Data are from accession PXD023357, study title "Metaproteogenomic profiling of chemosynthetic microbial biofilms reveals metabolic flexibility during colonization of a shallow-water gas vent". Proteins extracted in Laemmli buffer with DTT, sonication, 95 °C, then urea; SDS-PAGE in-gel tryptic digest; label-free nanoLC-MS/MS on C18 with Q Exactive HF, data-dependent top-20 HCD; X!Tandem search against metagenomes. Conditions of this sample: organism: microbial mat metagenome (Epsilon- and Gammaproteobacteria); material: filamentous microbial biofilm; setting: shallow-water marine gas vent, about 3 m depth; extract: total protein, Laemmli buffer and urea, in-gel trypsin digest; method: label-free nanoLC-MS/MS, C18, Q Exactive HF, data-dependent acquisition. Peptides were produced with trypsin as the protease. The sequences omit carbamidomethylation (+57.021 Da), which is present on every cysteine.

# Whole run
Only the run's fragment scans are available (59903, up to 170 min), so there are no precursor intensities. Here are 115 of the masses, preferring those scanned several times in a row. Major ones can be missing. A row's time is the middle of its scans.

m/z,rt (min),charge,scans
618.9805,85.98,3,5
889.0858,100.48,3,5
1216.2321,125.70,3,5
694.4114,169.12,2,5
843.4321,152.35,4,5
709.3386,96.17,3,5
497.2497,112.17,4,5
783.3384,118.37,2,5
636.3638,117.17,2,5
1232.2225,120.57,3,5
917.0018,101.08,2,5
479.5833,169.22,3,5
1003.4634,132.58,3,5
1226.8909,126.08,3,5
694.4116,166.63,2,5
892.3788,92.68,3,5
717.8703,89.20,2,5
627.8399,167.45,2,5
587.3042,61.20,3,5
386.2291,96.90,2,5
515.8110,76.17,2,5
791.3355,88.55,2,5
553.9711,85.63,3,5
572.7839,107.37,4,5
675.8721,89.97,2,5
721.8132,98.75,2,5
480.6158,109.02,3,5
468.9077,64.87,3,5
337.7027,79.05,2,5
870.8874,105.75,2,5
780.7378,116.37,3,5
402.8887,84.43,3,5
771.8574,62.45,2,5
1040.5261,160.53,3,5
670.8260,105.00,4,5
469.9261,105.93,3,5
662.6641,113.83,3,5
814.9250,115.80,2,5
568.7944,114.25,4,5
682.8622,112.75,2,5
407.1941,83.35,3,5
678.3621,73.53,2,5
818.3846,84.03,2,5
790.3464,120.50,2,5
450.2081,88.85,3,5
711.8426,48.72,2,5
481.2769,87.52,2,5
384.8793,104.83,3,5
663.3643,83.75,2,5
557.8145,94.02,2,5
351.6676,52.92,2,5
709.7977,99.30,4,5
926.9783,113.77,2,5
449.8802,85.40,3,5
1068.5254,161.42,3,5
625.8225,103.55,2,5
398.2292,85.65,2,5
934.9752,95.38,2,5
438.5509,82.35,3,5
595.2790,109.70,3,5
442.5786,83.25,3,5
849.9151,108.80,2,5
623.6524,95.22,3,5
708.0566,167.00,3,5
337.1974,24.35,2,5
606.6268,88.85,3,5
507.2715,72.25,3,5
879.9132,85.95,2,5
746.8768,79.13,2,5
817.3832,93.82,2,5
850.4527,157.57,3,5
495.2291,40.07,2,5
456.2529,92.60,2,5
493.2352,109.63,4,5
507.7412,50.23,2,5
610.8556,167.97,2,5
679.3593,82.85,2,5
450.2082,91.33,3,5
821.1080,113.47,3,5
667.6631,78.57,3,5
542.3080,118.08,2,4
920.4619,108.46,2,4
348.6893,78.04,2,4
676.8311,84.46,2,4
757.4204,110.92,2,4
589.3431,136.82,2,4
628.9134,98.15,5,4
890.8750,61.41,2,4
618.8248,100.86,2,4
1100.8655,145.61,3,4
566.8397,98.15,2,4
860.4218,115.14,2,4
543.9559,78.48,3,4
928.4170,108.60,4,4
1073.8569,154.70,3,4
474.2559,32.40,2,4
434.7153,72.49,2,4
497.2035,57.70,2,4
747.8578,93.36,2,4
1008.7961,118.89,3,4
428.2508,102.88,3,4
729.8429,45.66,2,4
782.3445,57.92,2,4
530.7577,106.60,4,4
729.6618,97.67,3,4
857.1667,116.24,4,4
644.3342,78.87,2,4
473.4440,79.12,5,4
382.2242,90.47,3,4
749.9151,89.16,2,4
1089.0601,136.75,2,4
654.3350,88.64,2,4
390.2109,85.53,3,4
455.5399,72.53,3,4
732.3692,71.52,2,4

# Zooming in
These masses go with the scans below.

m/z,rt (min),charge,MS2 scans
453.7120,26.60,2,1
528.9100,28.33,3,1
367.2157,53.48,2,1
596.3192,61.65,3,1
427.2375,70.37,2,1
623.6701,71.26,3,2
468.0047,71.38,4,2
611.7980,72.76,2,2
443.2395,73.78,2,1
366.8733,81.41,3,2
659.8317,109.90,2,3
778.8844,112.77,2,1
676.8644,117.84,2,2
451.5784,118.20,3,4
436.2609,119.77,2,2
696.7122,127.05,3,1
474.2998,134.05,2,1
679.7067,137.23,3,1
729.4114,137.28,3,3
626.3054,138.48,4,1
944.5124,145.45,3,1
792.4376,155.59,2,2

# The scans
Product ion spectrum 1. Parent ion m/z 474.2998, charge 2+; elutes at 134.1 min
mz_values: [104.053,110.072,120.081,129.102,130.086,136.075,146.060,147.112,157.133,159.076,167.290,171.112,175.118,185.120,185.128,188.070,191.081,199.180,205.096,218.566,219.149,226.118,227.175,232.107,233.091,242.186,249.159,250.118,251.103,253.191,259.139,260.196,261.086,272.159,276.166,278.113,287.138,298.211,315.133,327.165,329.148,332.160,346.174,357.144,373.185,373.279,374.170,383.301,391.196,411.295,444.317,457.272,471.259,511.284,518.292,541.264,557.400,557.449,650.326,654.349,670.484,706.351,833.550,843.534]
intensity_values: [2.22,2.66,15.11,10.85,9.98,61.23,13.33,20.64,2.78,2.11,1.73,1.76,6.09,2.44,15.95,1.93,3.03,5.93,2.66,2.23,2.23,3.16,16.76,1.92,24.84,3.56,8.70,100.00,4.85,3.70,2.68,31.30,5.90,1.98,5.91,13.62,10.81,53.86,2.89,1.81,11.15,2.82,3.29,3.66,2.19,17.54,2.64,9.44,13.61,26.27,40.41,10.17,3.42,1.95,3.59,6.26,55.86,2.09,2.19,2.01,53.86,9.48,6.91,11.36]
Fragment annotation: y(1) at 147.112; y(2) at 260.196; y(3) at 373.279; y(4) at 444.317; y(5) at 557.400; y(6) at 670.484; y(7) at 833.550; b(2) at 278.113; b(3) at 391.196; y(1)-H2O at 129.102; y(1)-NH3 at 130.086; y(2)-H2O at 242.186; b(2)-NH3 at 261.086; b(3)-H2O at 373.185; b(3)-NH3 at 374.170; a(2) at 250.118; internal IA-CO at 157.133; internal IA at 185.128; internal LI-CO at 199.180; internal LI at 227.175; internal LIA at 298.211; internal LIAL at 411.295; imm Y at 136.075
Shortlist:
  NYLIALLK: 0.50
  NYLIALIK: 0.50
These differ only by I and L, which have the same mass.

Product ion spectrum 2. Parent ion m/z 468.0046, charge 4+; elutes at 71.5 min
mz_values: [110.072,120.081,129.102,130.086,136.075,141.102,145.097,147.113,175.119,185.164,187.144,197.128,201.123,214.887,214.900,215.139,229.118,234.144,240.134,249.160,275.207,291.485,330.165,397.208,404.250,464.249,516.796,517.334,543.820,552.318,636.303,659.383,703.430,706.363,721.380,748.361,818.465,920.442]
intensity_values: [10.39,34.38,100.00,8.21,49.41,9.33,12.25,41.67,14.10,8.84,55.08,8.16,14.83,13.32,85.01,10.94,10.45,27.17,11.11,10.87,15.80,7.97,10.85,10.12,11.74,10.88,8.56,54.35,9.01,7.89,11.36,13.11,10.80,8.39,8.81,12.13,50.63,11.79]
Fragment annotation: y(1) at 147.113; y(2) at 275.207; y(3) at 404.250; y(4) at 517.334; y(6) at 703.430; y(7) at 818.465; y(9) 2+ at 516.796; y(10) 2+ at 552.318; b(4) at 464.249; y(1)-H2O at 129.102; y(1)-NH3 at 130.086; b(8)-H2O at 748.361; b(10)-H2O at 920.442; internal TLD at 330.165; imm Y at 136.075
Shortlist:
  KYTASGGTATLDSVIEKK: 0.99

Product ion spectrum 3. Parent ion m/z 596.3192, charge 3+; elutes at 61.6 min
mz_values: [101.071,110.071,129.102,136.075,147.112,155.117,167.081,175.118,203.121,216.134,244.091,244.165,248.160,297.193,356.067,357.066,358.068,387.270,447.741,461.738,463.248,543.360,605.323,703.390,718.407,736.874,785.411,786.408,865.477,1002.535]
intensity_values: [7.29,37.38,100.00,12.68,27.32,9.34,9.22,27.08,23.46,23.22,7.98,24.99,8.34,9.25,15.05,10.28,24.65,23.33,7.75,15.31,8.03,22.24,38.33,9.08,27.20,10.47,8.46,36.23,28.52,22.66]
Fragment annotation: y(1) at 147.112; y(2) at 248.160; y(4) at 463.248; y(6) at 605.323; y(7) at 718.407; y(8) at 865.477; y(9) at 1002.535; y(13) 2+ at 736.874; y(14) 2+ at 786.408; b(2) at 216.134; b(7) at 785.411; b(8) 2+ at 461.738; y(1)-H2O at 129.102; b(3)-H2O at 297.193; internal NE at 244.091; imm Q at 101.071; imm H at 110.071
Shortlist:
  SKVNENLHFLAASQTK: 0.99

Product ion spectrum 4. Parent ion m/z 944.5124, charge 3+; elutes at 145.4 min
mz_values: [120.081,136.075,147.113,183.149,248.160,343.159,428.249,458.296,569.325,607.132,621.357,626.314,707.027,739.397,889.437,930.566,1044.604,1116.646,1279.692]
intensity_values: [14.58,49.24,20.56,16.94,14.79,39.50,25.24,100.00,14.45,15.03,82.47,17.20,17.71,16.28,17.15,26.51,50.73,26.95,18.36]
Fragment annotation: y(1) at 147.113; y(2) at 248.160; y(4) at 458.296; y(5) at 621.357; y(8) at 930.566; y(10) at 1044.604; b(4) at 343.159; b(6) at 569.325; b(8)-H2O at 739.397; imm Y at 136.075
Shortlist:
  GDGLIISTPTGATAYNLAAGGPLVYPLTK: 0.90

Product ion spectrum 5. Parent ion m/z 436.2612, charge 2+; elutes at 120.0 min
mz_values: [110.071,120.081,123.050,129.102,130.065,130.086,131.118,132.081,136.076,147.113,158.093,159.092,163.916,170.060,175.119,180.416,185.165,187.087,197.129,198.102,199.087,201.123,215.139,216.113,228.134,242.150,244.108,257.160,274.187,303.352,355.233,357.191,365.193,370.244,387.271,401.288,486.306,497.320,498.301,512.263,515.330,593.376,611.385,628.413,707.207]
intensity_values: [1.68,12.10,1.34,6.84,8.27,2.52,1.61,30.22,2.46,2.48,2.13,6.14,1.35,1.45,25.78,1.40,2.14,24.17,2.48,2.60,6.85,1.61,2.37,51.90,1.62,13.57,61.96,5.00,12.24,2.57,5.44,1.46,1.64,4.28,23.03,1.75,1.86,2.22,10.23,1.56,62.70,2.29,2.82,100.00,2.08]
Fragment annotation: y(1) at 175.119; y(2) at 274.187; y(3) at 387.271; y(4) at 515.330; y(5) at 628.413; b(2) at 244.108; b(3) at 357.191; y(1)-NH3 at 158.093; y(2)-NH3 at 257.160; y(3)-NH3 at 370.244; y(4)-H2O at 497.320; y(4)-NH3 at 498.301; y(5)-NH3 at 611.385; a(2) at 216.113; internal LQ at 242.150; internal LQI at 355.233; imm W at 159.092
Shortlist:
  GWLQIVR: 0.99

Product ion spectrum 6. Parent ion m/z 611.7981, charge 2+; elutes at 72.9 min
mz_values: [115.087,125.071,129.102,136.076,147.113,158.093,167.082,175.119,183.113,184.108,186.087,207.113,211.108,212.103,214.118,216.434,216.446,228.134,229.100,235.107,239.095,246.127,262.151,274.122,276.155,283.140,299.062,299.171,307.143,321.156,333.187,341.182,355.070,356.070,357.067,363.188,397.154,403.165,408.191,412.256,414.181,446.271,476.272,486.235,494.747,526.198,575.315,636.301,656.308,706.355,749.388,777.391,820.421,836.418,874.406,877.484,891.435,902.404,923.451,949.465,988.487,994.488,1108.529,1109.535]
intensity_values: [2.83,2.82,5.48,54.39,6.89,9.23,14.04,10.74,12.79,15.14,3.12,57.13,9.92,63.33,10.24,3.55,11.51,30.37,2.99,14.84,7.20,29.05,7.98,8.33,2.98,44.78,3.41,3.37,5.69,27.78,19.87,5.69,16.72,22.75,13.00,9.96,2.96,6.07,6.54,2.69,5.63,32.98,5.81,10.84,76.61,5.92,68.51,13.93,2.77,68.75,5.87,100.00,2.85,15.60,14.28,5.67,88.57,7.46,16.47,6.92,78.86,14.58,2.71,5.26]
Fragment annotation: y(1) at 175.119; y(2) at 262.151; y(3) at 333.187; y(4) at 446.271; y(5) at 575.315; y(6) at 706.355; y(7) at 777.391; y(8) at 891.435; y(9) at 988.487; y(9) 2+ at 494.747; b(2) at 235.107; y(1)-NH3 at 158.093; y(8)-NH3 at 874.406; y(9)-NH3 2+ at 486.235; a(2) at 207.113; internal PN-CO at 184.108; internal NA at 186.087; internal PN at 212.103; internal APN at 283.140; internal PNAM at 414.181; internal PNAMEL at 656.308; imm Y at 136.076
Shortlist:
  YAPNAMELASR: 0.99
Probably co-isolated: CIEIAVETCK (2+), giving y(1) at 147.113; b(2) at 274.122; y(2) at 307.143; b(3) at 403.165; y(3) at 408.191; y(5) at 636.301; y(7) at 820.421; y(8) at 949.465

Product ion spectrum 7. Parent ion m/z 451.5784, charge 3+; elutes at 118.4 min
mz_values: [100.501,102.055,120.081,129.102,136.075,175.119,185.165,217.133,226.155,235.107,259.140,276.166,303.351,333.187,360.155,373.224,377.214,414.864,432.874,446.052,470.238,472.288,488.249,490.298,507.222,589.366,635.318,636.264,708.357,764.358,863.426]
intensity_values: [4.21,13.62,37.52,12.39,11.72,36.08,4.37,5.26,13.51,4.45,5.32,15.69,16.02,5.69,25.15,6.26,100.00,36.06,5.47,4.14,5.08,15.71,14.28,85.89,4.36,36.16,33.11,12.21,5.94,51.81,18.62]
Fragment annotation: y(1) at 175.119; y(2) at 276.166; y(3) at 377.214; y(4) at 490.298; y(5) at 589.366; b(2) at 226.155; b(3) at 373.224; b(4) at 488.249; b(5) at 635.318; b(6) at 764.358; b(7) at 863.426; y(2)-NH3 at 259.140; y(4)-H2O at 472.288; b(4)-H2O at 470.238; internal PFD at 360.155; internal PFDF at 507.222; internal PFDFE at 636.264; imm E at 102.055; imm F at 120.081
Shortlist:
  KPFDFEVLTTR: 0.99

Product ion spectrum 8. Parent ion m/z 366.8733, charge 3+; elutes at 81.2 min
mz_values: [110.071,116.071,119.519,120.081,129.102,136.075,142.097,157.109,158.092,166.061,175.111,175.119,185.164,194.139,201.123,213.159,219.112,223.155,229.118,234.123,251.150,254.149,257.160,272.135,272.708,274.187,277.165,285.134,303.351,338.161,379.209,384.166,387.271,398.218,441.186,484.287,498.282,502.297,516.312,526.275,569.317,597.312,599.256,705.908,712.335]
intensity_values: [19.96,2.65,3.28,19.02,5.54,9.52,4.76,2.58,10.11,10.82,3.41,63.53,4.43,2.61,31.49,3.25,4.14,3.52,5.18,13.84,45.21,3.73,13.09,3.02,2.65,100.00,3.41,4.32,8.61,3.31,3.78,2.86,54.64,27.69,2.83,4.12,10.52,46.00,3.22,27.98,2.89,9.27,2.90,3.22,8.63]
Fragment annotation: y(1) at 175.119; y(2) at 274.187; y(3) at 387.271; y(3) 2+ at 194.139; y(4) at 502.297; b(2) at 251.150; b(3) at 398.218; b(5) at 526.275; b(6) at 597.312; b(7) at 712.335; y(1)-H2O at 157.109; y(1)-NH3 at 158.092; y(2)-NH3 at 257.160; y(4)-H2O at 484.287; a(2) at 223.155; a(5) at 498.282; a(6) at 569.317; internal IV-CO at 185.164; internal DI-CO at 201.123; internal IV at 213.159; internal FA at 219.112; internal DI at 229.118; internal HF at 285.134; imm H at 110.071; imm F at 120.081
Shortlist:
  LHFAGADIVR: 0.99

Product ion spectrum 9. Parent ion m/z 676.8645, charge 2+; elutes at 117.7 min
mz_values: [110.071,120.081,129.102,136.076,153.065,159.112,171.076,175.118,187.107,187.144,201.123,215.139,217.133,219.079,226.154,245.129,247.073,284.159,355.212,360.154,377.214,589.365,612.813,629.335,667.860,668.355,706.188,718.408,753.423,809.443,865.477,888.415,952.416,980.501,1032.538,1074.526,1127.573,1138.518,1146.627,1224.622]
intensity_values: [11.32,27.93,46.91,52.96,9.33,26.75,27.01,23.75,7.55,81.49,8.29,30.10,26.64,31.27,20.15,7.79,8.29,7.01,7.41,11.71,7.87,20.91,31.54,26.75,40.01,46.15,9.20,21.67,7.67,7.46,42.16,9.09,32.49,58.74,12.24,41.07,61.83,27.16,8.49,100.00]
Same neutral mass as scan 7, at another charge. The peaks in common include that scan's b(2), y(1), y(3) and y(5).
Fragment annotation: y(1) at 175.118; y(3) at 377.214; y(5) at 589.365; y(6) at 718.408; y(7) at 865.477; y(8) at 980.501; y(9) at 1127.573; y(10) at 1224.622; y(10) 2+ at 612.813; b(2) at 226.154; b(3)-H2O at 355.212; p-H2O 2+ at 667.860; p-NH3 2+ at 668.355; internal LT-CO at 187.144; internal LT at 215.139; internal PF-CO at 217.133; internal PF at 245.129; internal PFD at 360.154; imm F at 120.081
Shortlist:
  KPFDFEVLTTR: 0.99

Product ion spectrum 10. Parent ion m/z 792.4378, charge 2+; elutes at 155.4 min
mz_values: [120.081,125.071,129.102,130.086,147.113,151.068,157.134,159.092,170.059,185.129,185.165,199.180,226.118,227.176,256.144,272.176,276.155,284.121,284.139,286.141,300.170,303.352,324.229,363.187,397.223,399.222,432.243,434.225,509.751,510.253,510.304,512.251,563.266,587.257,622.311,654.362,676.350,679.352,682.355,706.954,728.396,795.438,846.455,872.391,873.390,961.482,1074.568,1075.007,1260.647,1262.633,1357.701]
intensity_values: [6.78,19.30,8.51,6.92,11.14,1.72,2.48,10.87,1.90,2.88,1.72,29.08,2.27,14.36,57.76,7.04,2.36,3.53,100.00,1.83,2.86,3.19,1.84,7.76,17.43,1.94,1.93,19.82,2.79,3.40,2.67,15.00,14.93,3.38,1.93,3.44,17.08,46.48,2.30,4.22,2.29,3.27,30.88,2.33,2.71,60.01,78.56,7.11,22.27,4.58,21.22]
Fragment annotation: y(1) at 147.113; y(2) at 276.155; y(3) at 363.187; y(4) at 434.225; y(5) at 563.266; y(6) at 676.350; y(8) at 846.455; y(9) at 961.482; y(10) at 1074.568; y(11) at 1260.647; y(12) at 1357.701; y(12) 2+ at 679.352; b(2) at 227.176; b(3) at 324.229; b(4) at 510.304; b(7) at 795.438; y(1)-H2O at 129.102; y(1)-NH3 at 130.086; y(11)-NH3 2+ at 622.311; a(2) at 199.180; internal PW-CO at 256.144; internal WI-CO at 272.176; internal PW at 284.139; internal IDG at 286.141; internal WI at 300.170; internal LPW at 397.223; internal IDGL at 399.222; internal PWID at 512.251; internal PWIDGL at 682.355; imm W at 159.092
Shortlist:
  LLPWIDGLLEASEK: 0.99

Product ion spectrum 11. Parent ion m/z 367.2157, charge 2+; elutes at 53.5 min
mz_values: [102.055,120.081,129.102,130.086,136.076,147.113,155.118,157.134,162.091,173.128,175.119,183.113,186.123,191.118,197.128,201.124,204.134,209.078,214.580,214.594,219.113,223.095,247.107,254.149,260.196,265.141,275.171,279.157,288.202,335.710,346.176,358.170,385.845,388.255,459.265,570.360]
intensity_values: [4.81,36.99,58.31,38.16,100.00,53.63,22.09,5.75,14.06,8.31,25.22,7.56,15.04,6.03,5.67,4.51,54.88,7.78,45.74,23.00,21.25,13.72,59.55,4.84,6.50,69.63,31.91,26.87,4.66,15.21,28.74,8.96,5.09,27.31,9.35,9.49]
Fragment annotation: y(1) at 147.113; y(2) at 204.134; y(3) at 275.171; y(4) at 388.255; b(2) at 247.107; b(3) at 346.176; y(1)-H2O at 129.102; y(1)-NH3 at 130.086; y(2)-H2O at 186.123; a(1) at 162.091; a(2) at 219.113; imm Y at 136.076
Shortlist:
  [+26.0157]-YGVIAGK: 0.80

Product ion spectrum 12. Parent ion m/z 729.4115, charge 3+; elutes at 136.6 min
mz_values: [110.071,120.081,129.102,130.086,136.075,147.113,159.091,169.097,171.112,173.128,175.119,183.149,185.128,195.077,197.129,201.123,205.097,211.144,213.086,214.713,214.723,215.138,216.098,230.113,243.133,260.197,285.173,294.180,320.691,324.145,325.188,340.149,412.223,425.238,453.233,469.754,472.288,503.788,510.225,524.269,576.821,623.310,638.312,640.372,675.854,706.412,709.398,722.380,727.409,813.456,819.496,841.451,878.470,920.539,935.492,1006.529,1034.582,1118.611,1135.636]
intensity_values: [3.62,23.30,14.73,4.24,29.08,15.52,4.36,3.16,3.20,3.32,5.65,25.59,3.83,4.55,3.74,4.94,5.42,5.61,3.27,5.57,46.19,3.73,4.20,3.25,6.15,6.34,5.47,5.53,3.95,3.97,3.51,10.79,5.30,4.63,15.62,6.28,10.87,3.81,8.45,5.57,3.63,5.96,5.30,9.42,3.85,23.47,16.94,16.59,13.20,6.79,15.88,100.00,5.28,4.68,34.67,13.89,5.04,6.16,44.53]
Fragment annotation: y(1) at 147.113; y(2) at 260.197; y(6) at 706.412; y(7) at 819.496; y(8) at 920.539; y(9) at 1034.582; y(10) at 1135.636; b(4) at 472.288; b(5) 2+ at 285.173; b(6) at 640.372; b(6) 2+ at 320.691; b(7) at 727.409; b(8) at 841.451; b(9) 2+ at 469.754; b(11) 2+ at 576.821; y(1)-H2O at 129.102; y(1)-NH3 at 130.086; y(10)-NH3 at 1118.611; b(7)-H2O at 709.398; b(8)-H2O 2+ at 412.223; b(13)-NH3 2+ at 675.854; a(8) at 813.456; internal PA at 169.097; internal IG at 171.112; internal PI-CO at 183.149; internal IT-H2O at 197.129; internal GF at 205.097; internal PI at 211.144; internal IT at 215.138; internal TN at 216.098; internal EI at 243.133; internal NPI at 325.188; imm F at 120.081
Shortlist:
  RITTPASNPITNTIGFEILK: 0.99

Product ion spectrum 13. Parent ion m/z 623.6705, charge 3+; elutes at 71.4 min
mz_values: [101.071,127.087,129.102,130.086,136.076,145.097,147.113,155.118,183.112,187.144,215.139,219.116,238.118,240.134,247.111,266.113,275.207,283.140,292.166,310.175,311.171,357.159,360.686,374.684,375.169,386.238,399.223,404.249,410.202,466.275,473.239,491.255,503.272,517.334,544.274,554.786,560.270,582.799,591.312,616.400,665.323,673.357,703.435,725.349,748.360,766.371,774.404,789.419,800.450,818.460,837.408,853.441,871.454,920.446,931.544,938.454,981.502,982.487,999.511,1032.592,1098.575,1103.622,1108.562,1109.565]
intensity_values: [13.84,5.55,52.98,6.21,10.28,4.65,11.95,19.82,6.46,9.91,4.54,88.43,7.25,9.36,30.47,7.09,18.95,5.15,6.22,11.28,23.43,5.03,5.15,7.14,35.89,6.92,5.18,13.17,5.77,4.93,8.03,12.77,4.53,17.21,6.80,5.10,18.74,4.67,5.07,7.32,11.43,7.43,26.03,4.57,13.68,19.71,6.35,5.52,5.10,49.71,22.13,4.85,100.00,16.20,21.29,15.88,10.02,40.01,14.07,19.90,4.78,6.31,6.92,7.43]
The same neutral mass as scan 2, in a different charge state and at about the same time. Shared peaks include scan 2's y(1), y(2), y(3), y(4), y(6) and y(7).
Fragment annotation: y(1) at 147.113; y(2) at 275.207; y(3) at 404.249; y(4) at 517.334; y(5) at 616.400; y(6) at 703.435; y(7) at 818.460; y(8) at 931.544; y(8) 2+ at 466.275; y(9) at 1032.592; y(10) at 1103.622; y(16) 2+ at 789.419; b(2) at 292.166; b(7) at 665.323; b(8) at 766.371; b(9) at 837.408; b(10) at 938.454; y(1)-H2O at 129.102; y(1)-NH3 at 130.086; y(3)-H2O at 386.238; y(7)-H2O at 800.450; b(8)-H2O at 748.360; b(8)-H2O 2+ at 374.684; b(9)-H2O 2+ at 410.202; b(10)-H2O at 920.446; b(17)-NH3 2+ at 853.441; imm Y at 136.076
Shortlist:
  KYTASGGTATLDSVIEKK: 0.99

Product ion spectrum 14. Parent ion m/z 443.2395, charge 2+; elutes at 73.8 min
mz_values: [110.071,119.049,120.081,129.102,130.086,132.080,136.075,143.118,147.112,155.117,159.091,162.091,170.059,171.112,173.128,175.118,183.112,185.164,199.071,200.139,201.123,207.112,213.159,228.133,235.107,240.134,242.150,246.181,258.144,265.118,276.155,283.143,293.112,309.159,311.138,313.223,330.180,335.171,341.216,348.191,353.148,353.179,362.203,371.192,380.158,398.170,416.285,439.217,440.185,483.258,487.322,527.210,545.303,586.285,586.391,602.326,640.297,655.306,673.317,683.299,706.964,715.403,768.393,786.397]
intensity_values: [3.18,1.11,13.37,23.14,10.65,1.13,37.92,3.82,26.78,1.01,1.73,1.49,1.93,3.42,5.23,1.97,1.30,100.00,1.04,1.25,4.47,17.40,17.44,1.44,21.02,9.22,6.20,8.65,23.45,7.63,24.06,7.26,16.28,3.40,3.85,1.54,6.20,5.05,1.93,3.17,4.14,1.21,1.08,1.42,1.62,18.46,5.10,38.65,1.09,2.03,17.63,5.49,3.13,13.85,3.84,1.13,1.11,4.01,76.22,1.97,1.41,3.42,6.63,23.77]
Fragment annotation: y(1) at 147.112; y(2) at 276.155; y(3) at 439.217; y(4) at 586.285; y(5) at 673.317; y(6) at 786.397; b(2) at 213.159; y(1)-H2O at 129.102; y(1)-NH3 at 130.086; y(2)-H2O at 258.144; y(5)-H2O at 655.306; y(6)-H2O at 768.393; a(2) at 185.164; internal LS-CO at 173.128; internal LS-H2O at 183.112; internal LS at 201.123; internal SF-CO at 207.112; internal SF at 235.107; internal YE-CO at 265.118; internal FY-CO at 283.143; internal YE at 293.112; internal FY at 311.138; internal LSF-H2O at 330.180; internal LSF at 348.191; internal SFY-H2O at 380.158; internal SFY at 398.170; internal SFYE at 527.210; imm F at 120.081; imm Y at 136.075
Shortlist:
  VLSFYEK: 0.95

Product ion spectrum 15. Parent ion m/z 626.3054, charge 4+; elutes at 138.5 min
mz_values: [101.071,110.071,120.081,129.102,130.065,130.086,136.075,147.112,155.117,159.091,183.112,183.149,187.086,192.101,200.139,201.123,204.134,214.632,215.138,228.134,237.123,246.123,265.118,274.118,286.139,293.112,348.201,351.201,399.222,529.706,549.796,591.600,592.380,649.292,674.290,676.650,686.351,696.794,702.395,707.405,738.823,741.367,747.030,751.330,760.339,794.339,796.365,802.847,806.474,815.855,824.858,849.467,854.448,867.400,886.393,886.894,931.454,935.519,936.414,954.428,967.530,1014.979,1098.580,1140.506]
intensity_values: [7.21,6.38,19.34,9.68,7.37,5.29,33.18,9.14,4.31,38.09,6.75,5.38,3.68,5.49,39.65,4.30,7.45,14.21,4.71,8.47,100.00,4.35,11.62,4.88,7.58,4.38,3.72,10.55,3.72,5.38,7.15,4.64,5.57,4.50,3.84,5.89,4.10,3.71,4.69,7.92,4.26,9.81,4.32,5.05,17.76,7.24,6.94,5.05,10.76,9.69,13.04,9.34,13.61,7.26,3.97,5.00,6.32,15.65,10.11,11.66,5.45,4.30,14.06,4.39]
Fragment annotation: y(1) at 147.112; y(2) at 204.134; y(3) at 351.201; y(5) at 592.380; y(6) at 707.405; y(7) at 806.474; y(8) at 935.519; y(9) at 1098.580; y(9) 2+ at 549.796; y(11) 2+ at 686.351; y(17) 3+ at 676.650; b(2) at 265.118; y(1)-H2O at 129.102; y(1)-NH3 at 130.086; a(2) at 237.123; internal SW-CO at 246.123; internal SW at 274.118; internal YE at 293.112; internal PLH at 348.201; internal PLHGDE at 649.292; imm H at 110.071; imm F at 120.081; imm Y at 136.075; imm W at 159.091
Shortlist:
  TYPLHGDEFASWYEVDKIFGK: 0.99

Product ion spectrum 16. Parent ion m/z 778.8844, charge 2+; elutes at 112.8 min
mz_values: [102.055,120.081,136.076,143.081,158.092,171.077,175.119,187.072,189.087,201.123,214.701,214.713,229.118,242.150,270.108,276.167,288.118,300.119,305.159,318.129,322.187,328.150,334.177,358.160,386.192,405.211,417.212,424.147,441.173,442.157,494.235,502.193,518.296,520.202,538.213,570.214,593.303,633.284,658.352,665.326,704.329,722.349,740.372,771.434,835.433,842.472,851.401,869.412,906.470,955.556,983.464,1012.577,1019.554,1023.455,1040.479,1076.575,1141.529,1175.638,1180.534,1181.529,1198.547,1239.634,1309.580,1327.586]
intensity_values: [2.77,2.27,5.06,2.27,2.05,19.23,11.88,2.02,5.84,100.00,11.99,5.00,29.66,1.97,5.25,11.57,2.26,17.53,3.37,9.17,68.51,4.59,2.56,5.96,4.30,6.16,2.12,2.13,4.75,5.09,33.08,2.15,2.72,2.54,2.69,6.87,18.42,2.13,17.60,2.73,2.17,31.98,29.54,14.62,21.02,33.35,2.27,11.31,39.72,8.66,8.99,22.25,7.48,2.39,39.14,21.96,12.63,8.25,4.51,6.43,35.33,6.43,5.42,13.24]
Fragment annotation: y(1) at 175.119; y(2) at 276.167; y(3) at 405.211; y(4) at 518.296; y(5) at 665.326; y(8) at 906.470; y(9) at 1019.554; y(10) at 1076.575; y(11) at 1239.634; b(2) at 189.087; b(3) at 318.129; b(5) at 538.213; y(1)-NH3 at 158.092; y(6)-CH4SO at 658.352; y(7)-CH4SO at 771.434; y(8)-CH4SO at 842.472; y(9)-CH4SO at 955.556; y(10)-CH4SO at 1012.577; y(11)-CH4SO at 1175.638; b(2)-H2O at 171.077; b(3)-H2O at 300.119; b(5)-H2O at 520.202; b(6)-H2O at 633.284; b(7)-H2O at 704.329; internal GIA at 242.150; internal YGI at 334.177; imm E at 102.055; imm Y at 136.076
Shortlist:
  STEYGIALGM[+15.9949]IETR: 0.99

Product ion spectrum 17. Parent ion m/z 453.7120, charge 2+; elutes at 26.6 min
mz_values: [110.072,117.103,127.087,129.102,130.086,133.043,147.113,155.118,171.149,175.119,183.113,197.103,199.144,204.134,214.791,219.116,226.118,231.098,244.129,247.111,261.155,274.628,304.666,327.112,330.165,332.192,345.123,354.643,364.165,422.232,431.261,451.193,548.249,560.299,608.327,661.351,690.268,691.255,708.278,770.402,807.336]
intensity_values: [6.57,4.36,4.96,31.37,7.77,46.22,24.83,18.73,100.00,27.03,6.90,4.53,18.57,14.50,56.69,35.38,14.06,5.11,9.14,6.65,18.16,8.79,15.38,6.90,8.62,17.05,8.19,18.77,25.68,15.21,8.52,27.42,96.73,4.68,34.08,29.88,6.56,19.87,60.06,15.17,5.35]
Fragment annotation: y(1) at 147.113; y(2) at 204.134; y(3) at 364.165; y(4) at 451.193; y(5) at 548.249; y(5) 2+ at 274.628; y(6) at 708.278; y(6) 2+ at 354.643; b(2) at 199.144; y(1)-H2O at 129.102; y(1)-NH3 at 130.086; y(6)-H2O at 690.268; y(6)-NH3 at 691.255; a(2) at 171.149; internal CPS-H2O at 327.112; internal CPS at 345.123; imm C(cam) at 133.043
Shortlist:
  VVCPSCGK: 0.99

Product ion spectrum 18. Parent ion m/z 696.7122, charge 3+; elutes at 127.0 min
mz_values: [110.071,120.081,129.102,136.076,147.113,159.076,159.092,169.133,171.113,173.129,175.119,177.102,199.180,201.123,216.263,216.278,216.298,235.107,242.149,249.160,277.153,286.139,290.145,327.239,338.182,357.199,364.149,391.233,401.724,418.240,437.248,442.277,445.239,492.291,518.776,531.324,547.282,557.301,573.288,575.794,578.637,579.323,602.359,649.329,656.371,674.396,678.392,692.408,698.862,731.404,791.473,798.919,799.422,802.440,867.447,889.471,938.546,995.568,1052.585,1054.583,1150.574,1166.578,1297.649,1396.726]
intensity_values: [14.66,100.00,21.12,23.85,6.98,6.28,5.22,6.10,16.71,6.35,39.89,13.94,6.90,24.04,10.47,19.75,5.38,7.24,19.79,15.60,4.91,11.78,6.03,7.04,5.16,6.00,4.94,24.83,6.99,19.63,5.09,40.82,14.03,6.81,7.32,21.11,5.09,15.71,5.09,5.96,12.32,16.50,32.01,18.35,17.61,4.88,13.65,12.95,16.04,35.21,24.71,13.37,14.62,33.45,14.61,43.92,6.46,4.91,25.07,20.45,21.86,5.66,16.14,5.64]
Fragment annotation: y(1) at 175.119; y(2) at 290.145; y(3) at 418.240; y(4) at 531.324; y(5) at 602.359; y(6) at 731.404; y(7) at 802.440; y(7) 2+ at 401.724; y(8) at 889.471; y(8) 2+ at 445.239; y(9) 2+ at 518.776; y(10) 2+ at 547.282; y(11) at 1150.574; y(11) 2+ at 575.794; y(12) at 1297.649; y(12) 2+ at 649.329; y(13) at 1396.726; y(13) 2+ at 698.862; y(15) 2+ at 798.919; y(16) 2+ at 867.447; b(2) at 171.113; b(3) at 242.149; b(5) at 492.291; b(6) at 579.323; b(7) at 692.408; b(8) at 791.473; b(9) at 938.546; b(10) at 995.568; b(11) at 1052.585; y(6)-H2O 2+ at 357.199; b(7)-H2O at 674.396; internal SA at 159.076; internal SI-CO at 173.129; internal SI at 201.123; internal FS at 235.107; internal IHS at 338.182; internal HSIV at 437.248; imm H at 110.071; imm F at 120.081; y(15) 2+ isotope at 799.422
Shortlist:
  IGAIHSIVFGGFSAEALKDR: 0.99

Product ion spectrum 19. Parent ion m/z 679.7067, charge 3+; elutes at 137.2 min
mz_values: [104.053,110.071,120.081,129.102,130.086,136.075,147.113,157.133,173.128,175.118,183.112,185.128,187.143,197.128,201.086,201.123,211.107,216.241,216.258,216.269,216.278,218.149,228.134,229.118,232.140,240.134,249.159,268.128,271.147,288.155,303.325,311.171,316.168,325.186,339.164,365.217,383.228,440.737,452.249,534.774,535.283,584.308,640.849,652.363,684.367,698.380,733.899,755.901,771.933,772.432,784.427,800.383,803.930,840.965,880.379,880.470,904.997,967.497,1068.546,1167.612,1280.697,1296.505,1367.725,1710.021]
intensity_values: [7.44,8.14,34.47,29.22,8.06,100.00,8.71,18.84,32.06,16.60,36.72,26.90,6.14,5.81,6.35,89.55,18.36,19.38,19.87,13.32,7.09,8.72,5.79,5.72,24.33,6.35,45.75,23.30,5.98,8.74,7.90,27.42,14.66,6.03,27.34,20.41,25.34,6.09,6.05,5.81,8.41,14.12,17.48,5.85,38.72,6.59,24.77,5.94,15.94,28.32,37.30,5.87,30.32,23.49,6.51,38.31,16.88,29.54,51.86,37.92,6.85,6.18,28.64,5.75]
Fragment annotation: y(1) at 175.118; y(2) at 232.140; y(7) at 880.470; y(7) 2+ at 440.737; y(8) at 967.497; y(9) at 1068.546; y(9) 2+ at 534.774; y(10) at 1167.612; y(10) 2+ at 584.308; y(11) at 1280.697; y(11) 2+ at 640.849; y(12) at 1367.725; y(12) 2+ at 684.367; y(13) 2+ at 733.899; y(14) 2+ at 784.427; y(15) 2+ at 840.965; y(17) 2+ at 904.997; b(2) at 229.118; b(2)-H2O at 211.107; b(3)-H2O at 268.128; b(4)-H2O at 339.164; b(5)-H2O at 452.249; b(7)-H2O at 652.363; a(2) at 201.123; internal AL-CO at 157.133; internal AL at 185.128; internal VGA at 228.134; internal TVS at 288.155; imm F at 120.081
Shortlist:
  EVGALTVSIVTSPFKFEGR: 0.99

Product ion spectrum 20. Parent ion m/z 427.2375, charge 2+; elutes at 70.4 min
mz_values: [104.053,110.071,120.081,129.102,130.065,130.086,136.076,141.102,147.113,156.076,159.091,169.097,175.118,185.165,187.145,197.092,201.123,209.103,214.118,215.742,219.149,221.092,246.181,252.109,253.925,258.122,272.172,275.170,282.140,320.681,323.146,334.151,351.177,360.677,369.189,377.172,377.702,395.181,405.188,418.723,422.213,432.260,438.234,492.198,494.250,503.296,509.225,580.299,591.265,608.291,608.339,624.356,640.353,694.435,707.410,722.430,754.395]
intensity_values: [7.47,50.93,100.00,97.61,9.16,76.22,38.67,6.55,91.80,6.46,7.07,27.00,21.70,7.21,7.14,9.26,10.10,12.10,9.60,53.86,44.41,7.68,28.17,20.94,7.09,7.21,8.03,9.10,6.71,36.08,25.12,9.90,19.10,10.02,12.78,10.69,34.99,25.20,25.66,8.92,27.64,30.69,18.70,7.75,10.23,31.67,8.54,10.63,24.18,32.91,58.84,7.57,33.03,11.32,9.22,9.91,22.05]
Fragment annotation: y(1) at 147.113; y(2) at 246.181; y(3) at 432.260; y(4) at 503.296; y(5) at 640.353; y(5) 2+ at 320.681; y(6) at 754.395; y(6) 2+ at 377.702; b(2) at 214.118; b(3) at 351.177; b(4) at 422.213; b(5) at 608.291; y(1)-H2O at 129.102; y(1)-NH3 at 130.086; y(6)-NH3 2+ at 369.189; b(2)-NH3 at 197.092; b(3)-NH3 at 334.151; b(4)-NH3 at 405.188; b(5)-NH3 at 591.265; a(5) at 580.299; p-NH3 2+ at 418.723; internal HA at 209.103; internal NH at 252.109; internal AW at 258.122; internal NHA at 323.146; internal HAW at 395.181; internal HAWV at 494.250; internal NHAW at 509.225; imm H at 110.071; imm W at 159.091
Shortlist:
  VNHAWVK: 0.99

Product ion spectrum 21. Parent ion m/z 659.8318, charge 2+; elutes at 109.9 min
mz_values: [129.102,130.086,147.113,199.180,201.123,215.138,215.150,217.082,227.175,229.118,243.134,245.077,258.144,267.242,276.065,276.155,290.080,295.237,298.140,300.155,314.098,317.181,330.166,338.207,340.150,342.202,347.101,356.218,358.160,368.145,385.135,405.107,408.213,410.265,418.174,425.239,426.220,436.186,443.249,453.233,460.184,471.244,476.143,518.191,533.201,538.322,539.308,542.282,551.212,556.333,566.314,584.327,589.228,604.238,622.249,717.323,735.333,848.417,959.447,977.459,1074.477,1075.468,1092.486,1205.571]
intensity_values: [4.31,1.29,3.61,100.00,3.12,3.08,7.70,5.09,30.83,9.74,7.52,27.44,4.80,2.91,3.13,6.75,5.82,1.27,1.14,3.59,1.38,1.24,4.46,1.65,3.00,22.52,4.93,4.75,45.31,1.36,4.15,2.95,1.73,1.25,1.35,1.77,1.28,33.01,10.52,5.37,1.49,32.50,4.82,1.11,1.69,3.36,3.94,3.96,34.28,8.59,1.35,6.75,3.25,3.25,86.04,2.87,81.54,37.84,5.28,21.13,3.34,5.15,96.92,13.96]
Fragment annotation: y(1) at 147.113; y(5) at 735.333; y(6) at 848.417; y(7) at 977.459; y(8) at 1092.486; y(9) at 1205.571; b(2) at 227.175; b(3) at 342.202; b(4) at 471.244; b(5) at 584.327; y(1)-H2O at 129.102; y(1)-NH3 at 130.086; y(5)-H2O at 717.323; y(7)-H2O at 959.447; y(8)-H2O at 1074.477; y(8)-NH3 at 1075.468; b(4)-H2O at 453.233; b(5)-H2O at 566.314; a(2) at 199.180; a(4) at 443.249; a(5) at 556.333; internal LD-CO at 201.123; internal EL-CO at 215.138; internal DE-CO at 217.082; internal LD at 229.118; internal EL at 243.134; internal DE at 245.077; internal LDE-H2O at 340.150; internal LDE at 358.160; internal DFYY at 589.228
Shortlist:
  LLDELDFYYK: 0.75

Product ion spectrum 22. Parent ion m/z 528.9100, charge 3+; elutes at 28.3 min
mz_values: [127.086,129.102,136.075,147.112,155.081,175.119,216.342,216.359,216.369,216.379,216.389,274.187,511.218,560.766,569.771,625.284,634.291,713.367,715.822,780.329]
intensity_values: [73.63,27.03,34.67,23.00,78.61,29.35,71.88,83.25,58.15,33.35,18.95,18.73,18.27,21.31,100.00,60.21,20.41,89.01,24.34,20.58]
Fragment annotation: y(1) at 175.119; y(7) at 713.367; y(12) 2+ at 569.771; y(13) 2+ at 634.291; y(14) 2+ at 715.822; b(2) at 155.081; y(12)-H2O 2+ at 560.766; y(13)-H2O 2+ at 625.284; a(2) at 127.086; imm Y at 136.075
Shortlist:
  GPYESGSGHSSGLGHR: 0.90

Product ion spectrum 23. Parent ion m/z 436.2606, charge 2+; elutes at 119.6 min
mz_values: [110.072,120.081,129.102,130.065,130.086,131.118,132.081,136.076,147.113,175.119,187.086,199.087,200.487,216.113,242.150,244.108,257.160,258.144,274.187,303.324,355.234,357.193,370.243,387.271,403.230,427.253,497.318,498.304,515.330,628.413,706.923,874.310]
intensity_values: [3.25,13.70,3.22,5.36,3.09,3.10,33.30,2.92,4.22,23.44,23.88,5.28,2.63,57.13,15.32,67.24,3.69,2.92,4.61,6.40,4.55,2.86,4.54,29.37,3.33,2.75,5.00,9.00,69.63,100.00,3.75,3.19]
The same precursor as scan 5 and at about the same time. Recurring here: that scan's b(2), b(3), y(1), y(2), y(3), y(4) and y(5).
Fragment annotation: y(1) at 175.119; y(2) at 274.187; y(3) at 387.271; y(4) at 515.330; y(5) at 628.413; b(2) at 244.108; b(3) at 357.193; y(2)-NH3 at 257.160; y(3)-NH3 at 370.243; y(4)-H2O at 497.318; y(4)-NH3 at 498.304; a(2) at 216.113; p-H2O 2+ at 427.253; internal LQ at 242.150; internal LQI at 355.234
Shortlist:
  GWLQIVR: 0.99

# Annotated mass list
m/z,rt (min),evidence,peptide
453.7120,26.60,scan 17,VVCPSCGK
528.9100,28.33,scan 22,GPYESGSGHSSGLGHR
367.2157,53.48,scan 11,[+26.0157]-YGVIAGK (uncertain)
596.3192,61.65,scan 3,SKVNENLHFLAASQTK
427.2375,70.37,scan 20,VNHAWVK
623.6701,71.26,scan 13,KYTASGGTATLDSVIEKK
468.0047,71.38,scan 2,KYTASGGTATLDSVIEKK
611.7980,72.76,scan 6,YAPNAMELASR
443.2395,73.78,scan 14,VLSFYEK
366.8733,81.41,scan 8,LHFAGADIVR
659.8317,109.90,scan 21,LLDELDFYYK (uncertain)
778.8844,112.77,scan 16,STEYGIALGM[+15.9949]IETR
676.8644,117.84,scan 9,KPFDFEVLTTR
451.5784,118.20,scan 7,KPFDFEVLTTR
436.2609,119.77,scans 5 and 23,GWLQIVR
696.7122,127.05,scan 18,IGAIHSIVFGGFSAEALKDR
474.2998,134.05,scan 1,NYLIALLK (I or L uncertain)
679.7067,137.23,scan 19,EVGALTVSIVTSPFKFEGR
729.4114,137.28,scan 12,RITTPASNPITNTIGFEILK
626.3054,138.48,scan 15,TYPLHGDEFASWYEVDKIFGK
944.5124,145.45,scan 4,GDGLIISTPTGATAYNLAAGGPLVYPLTK
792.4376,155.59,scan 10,LLPWIDGLLEASEK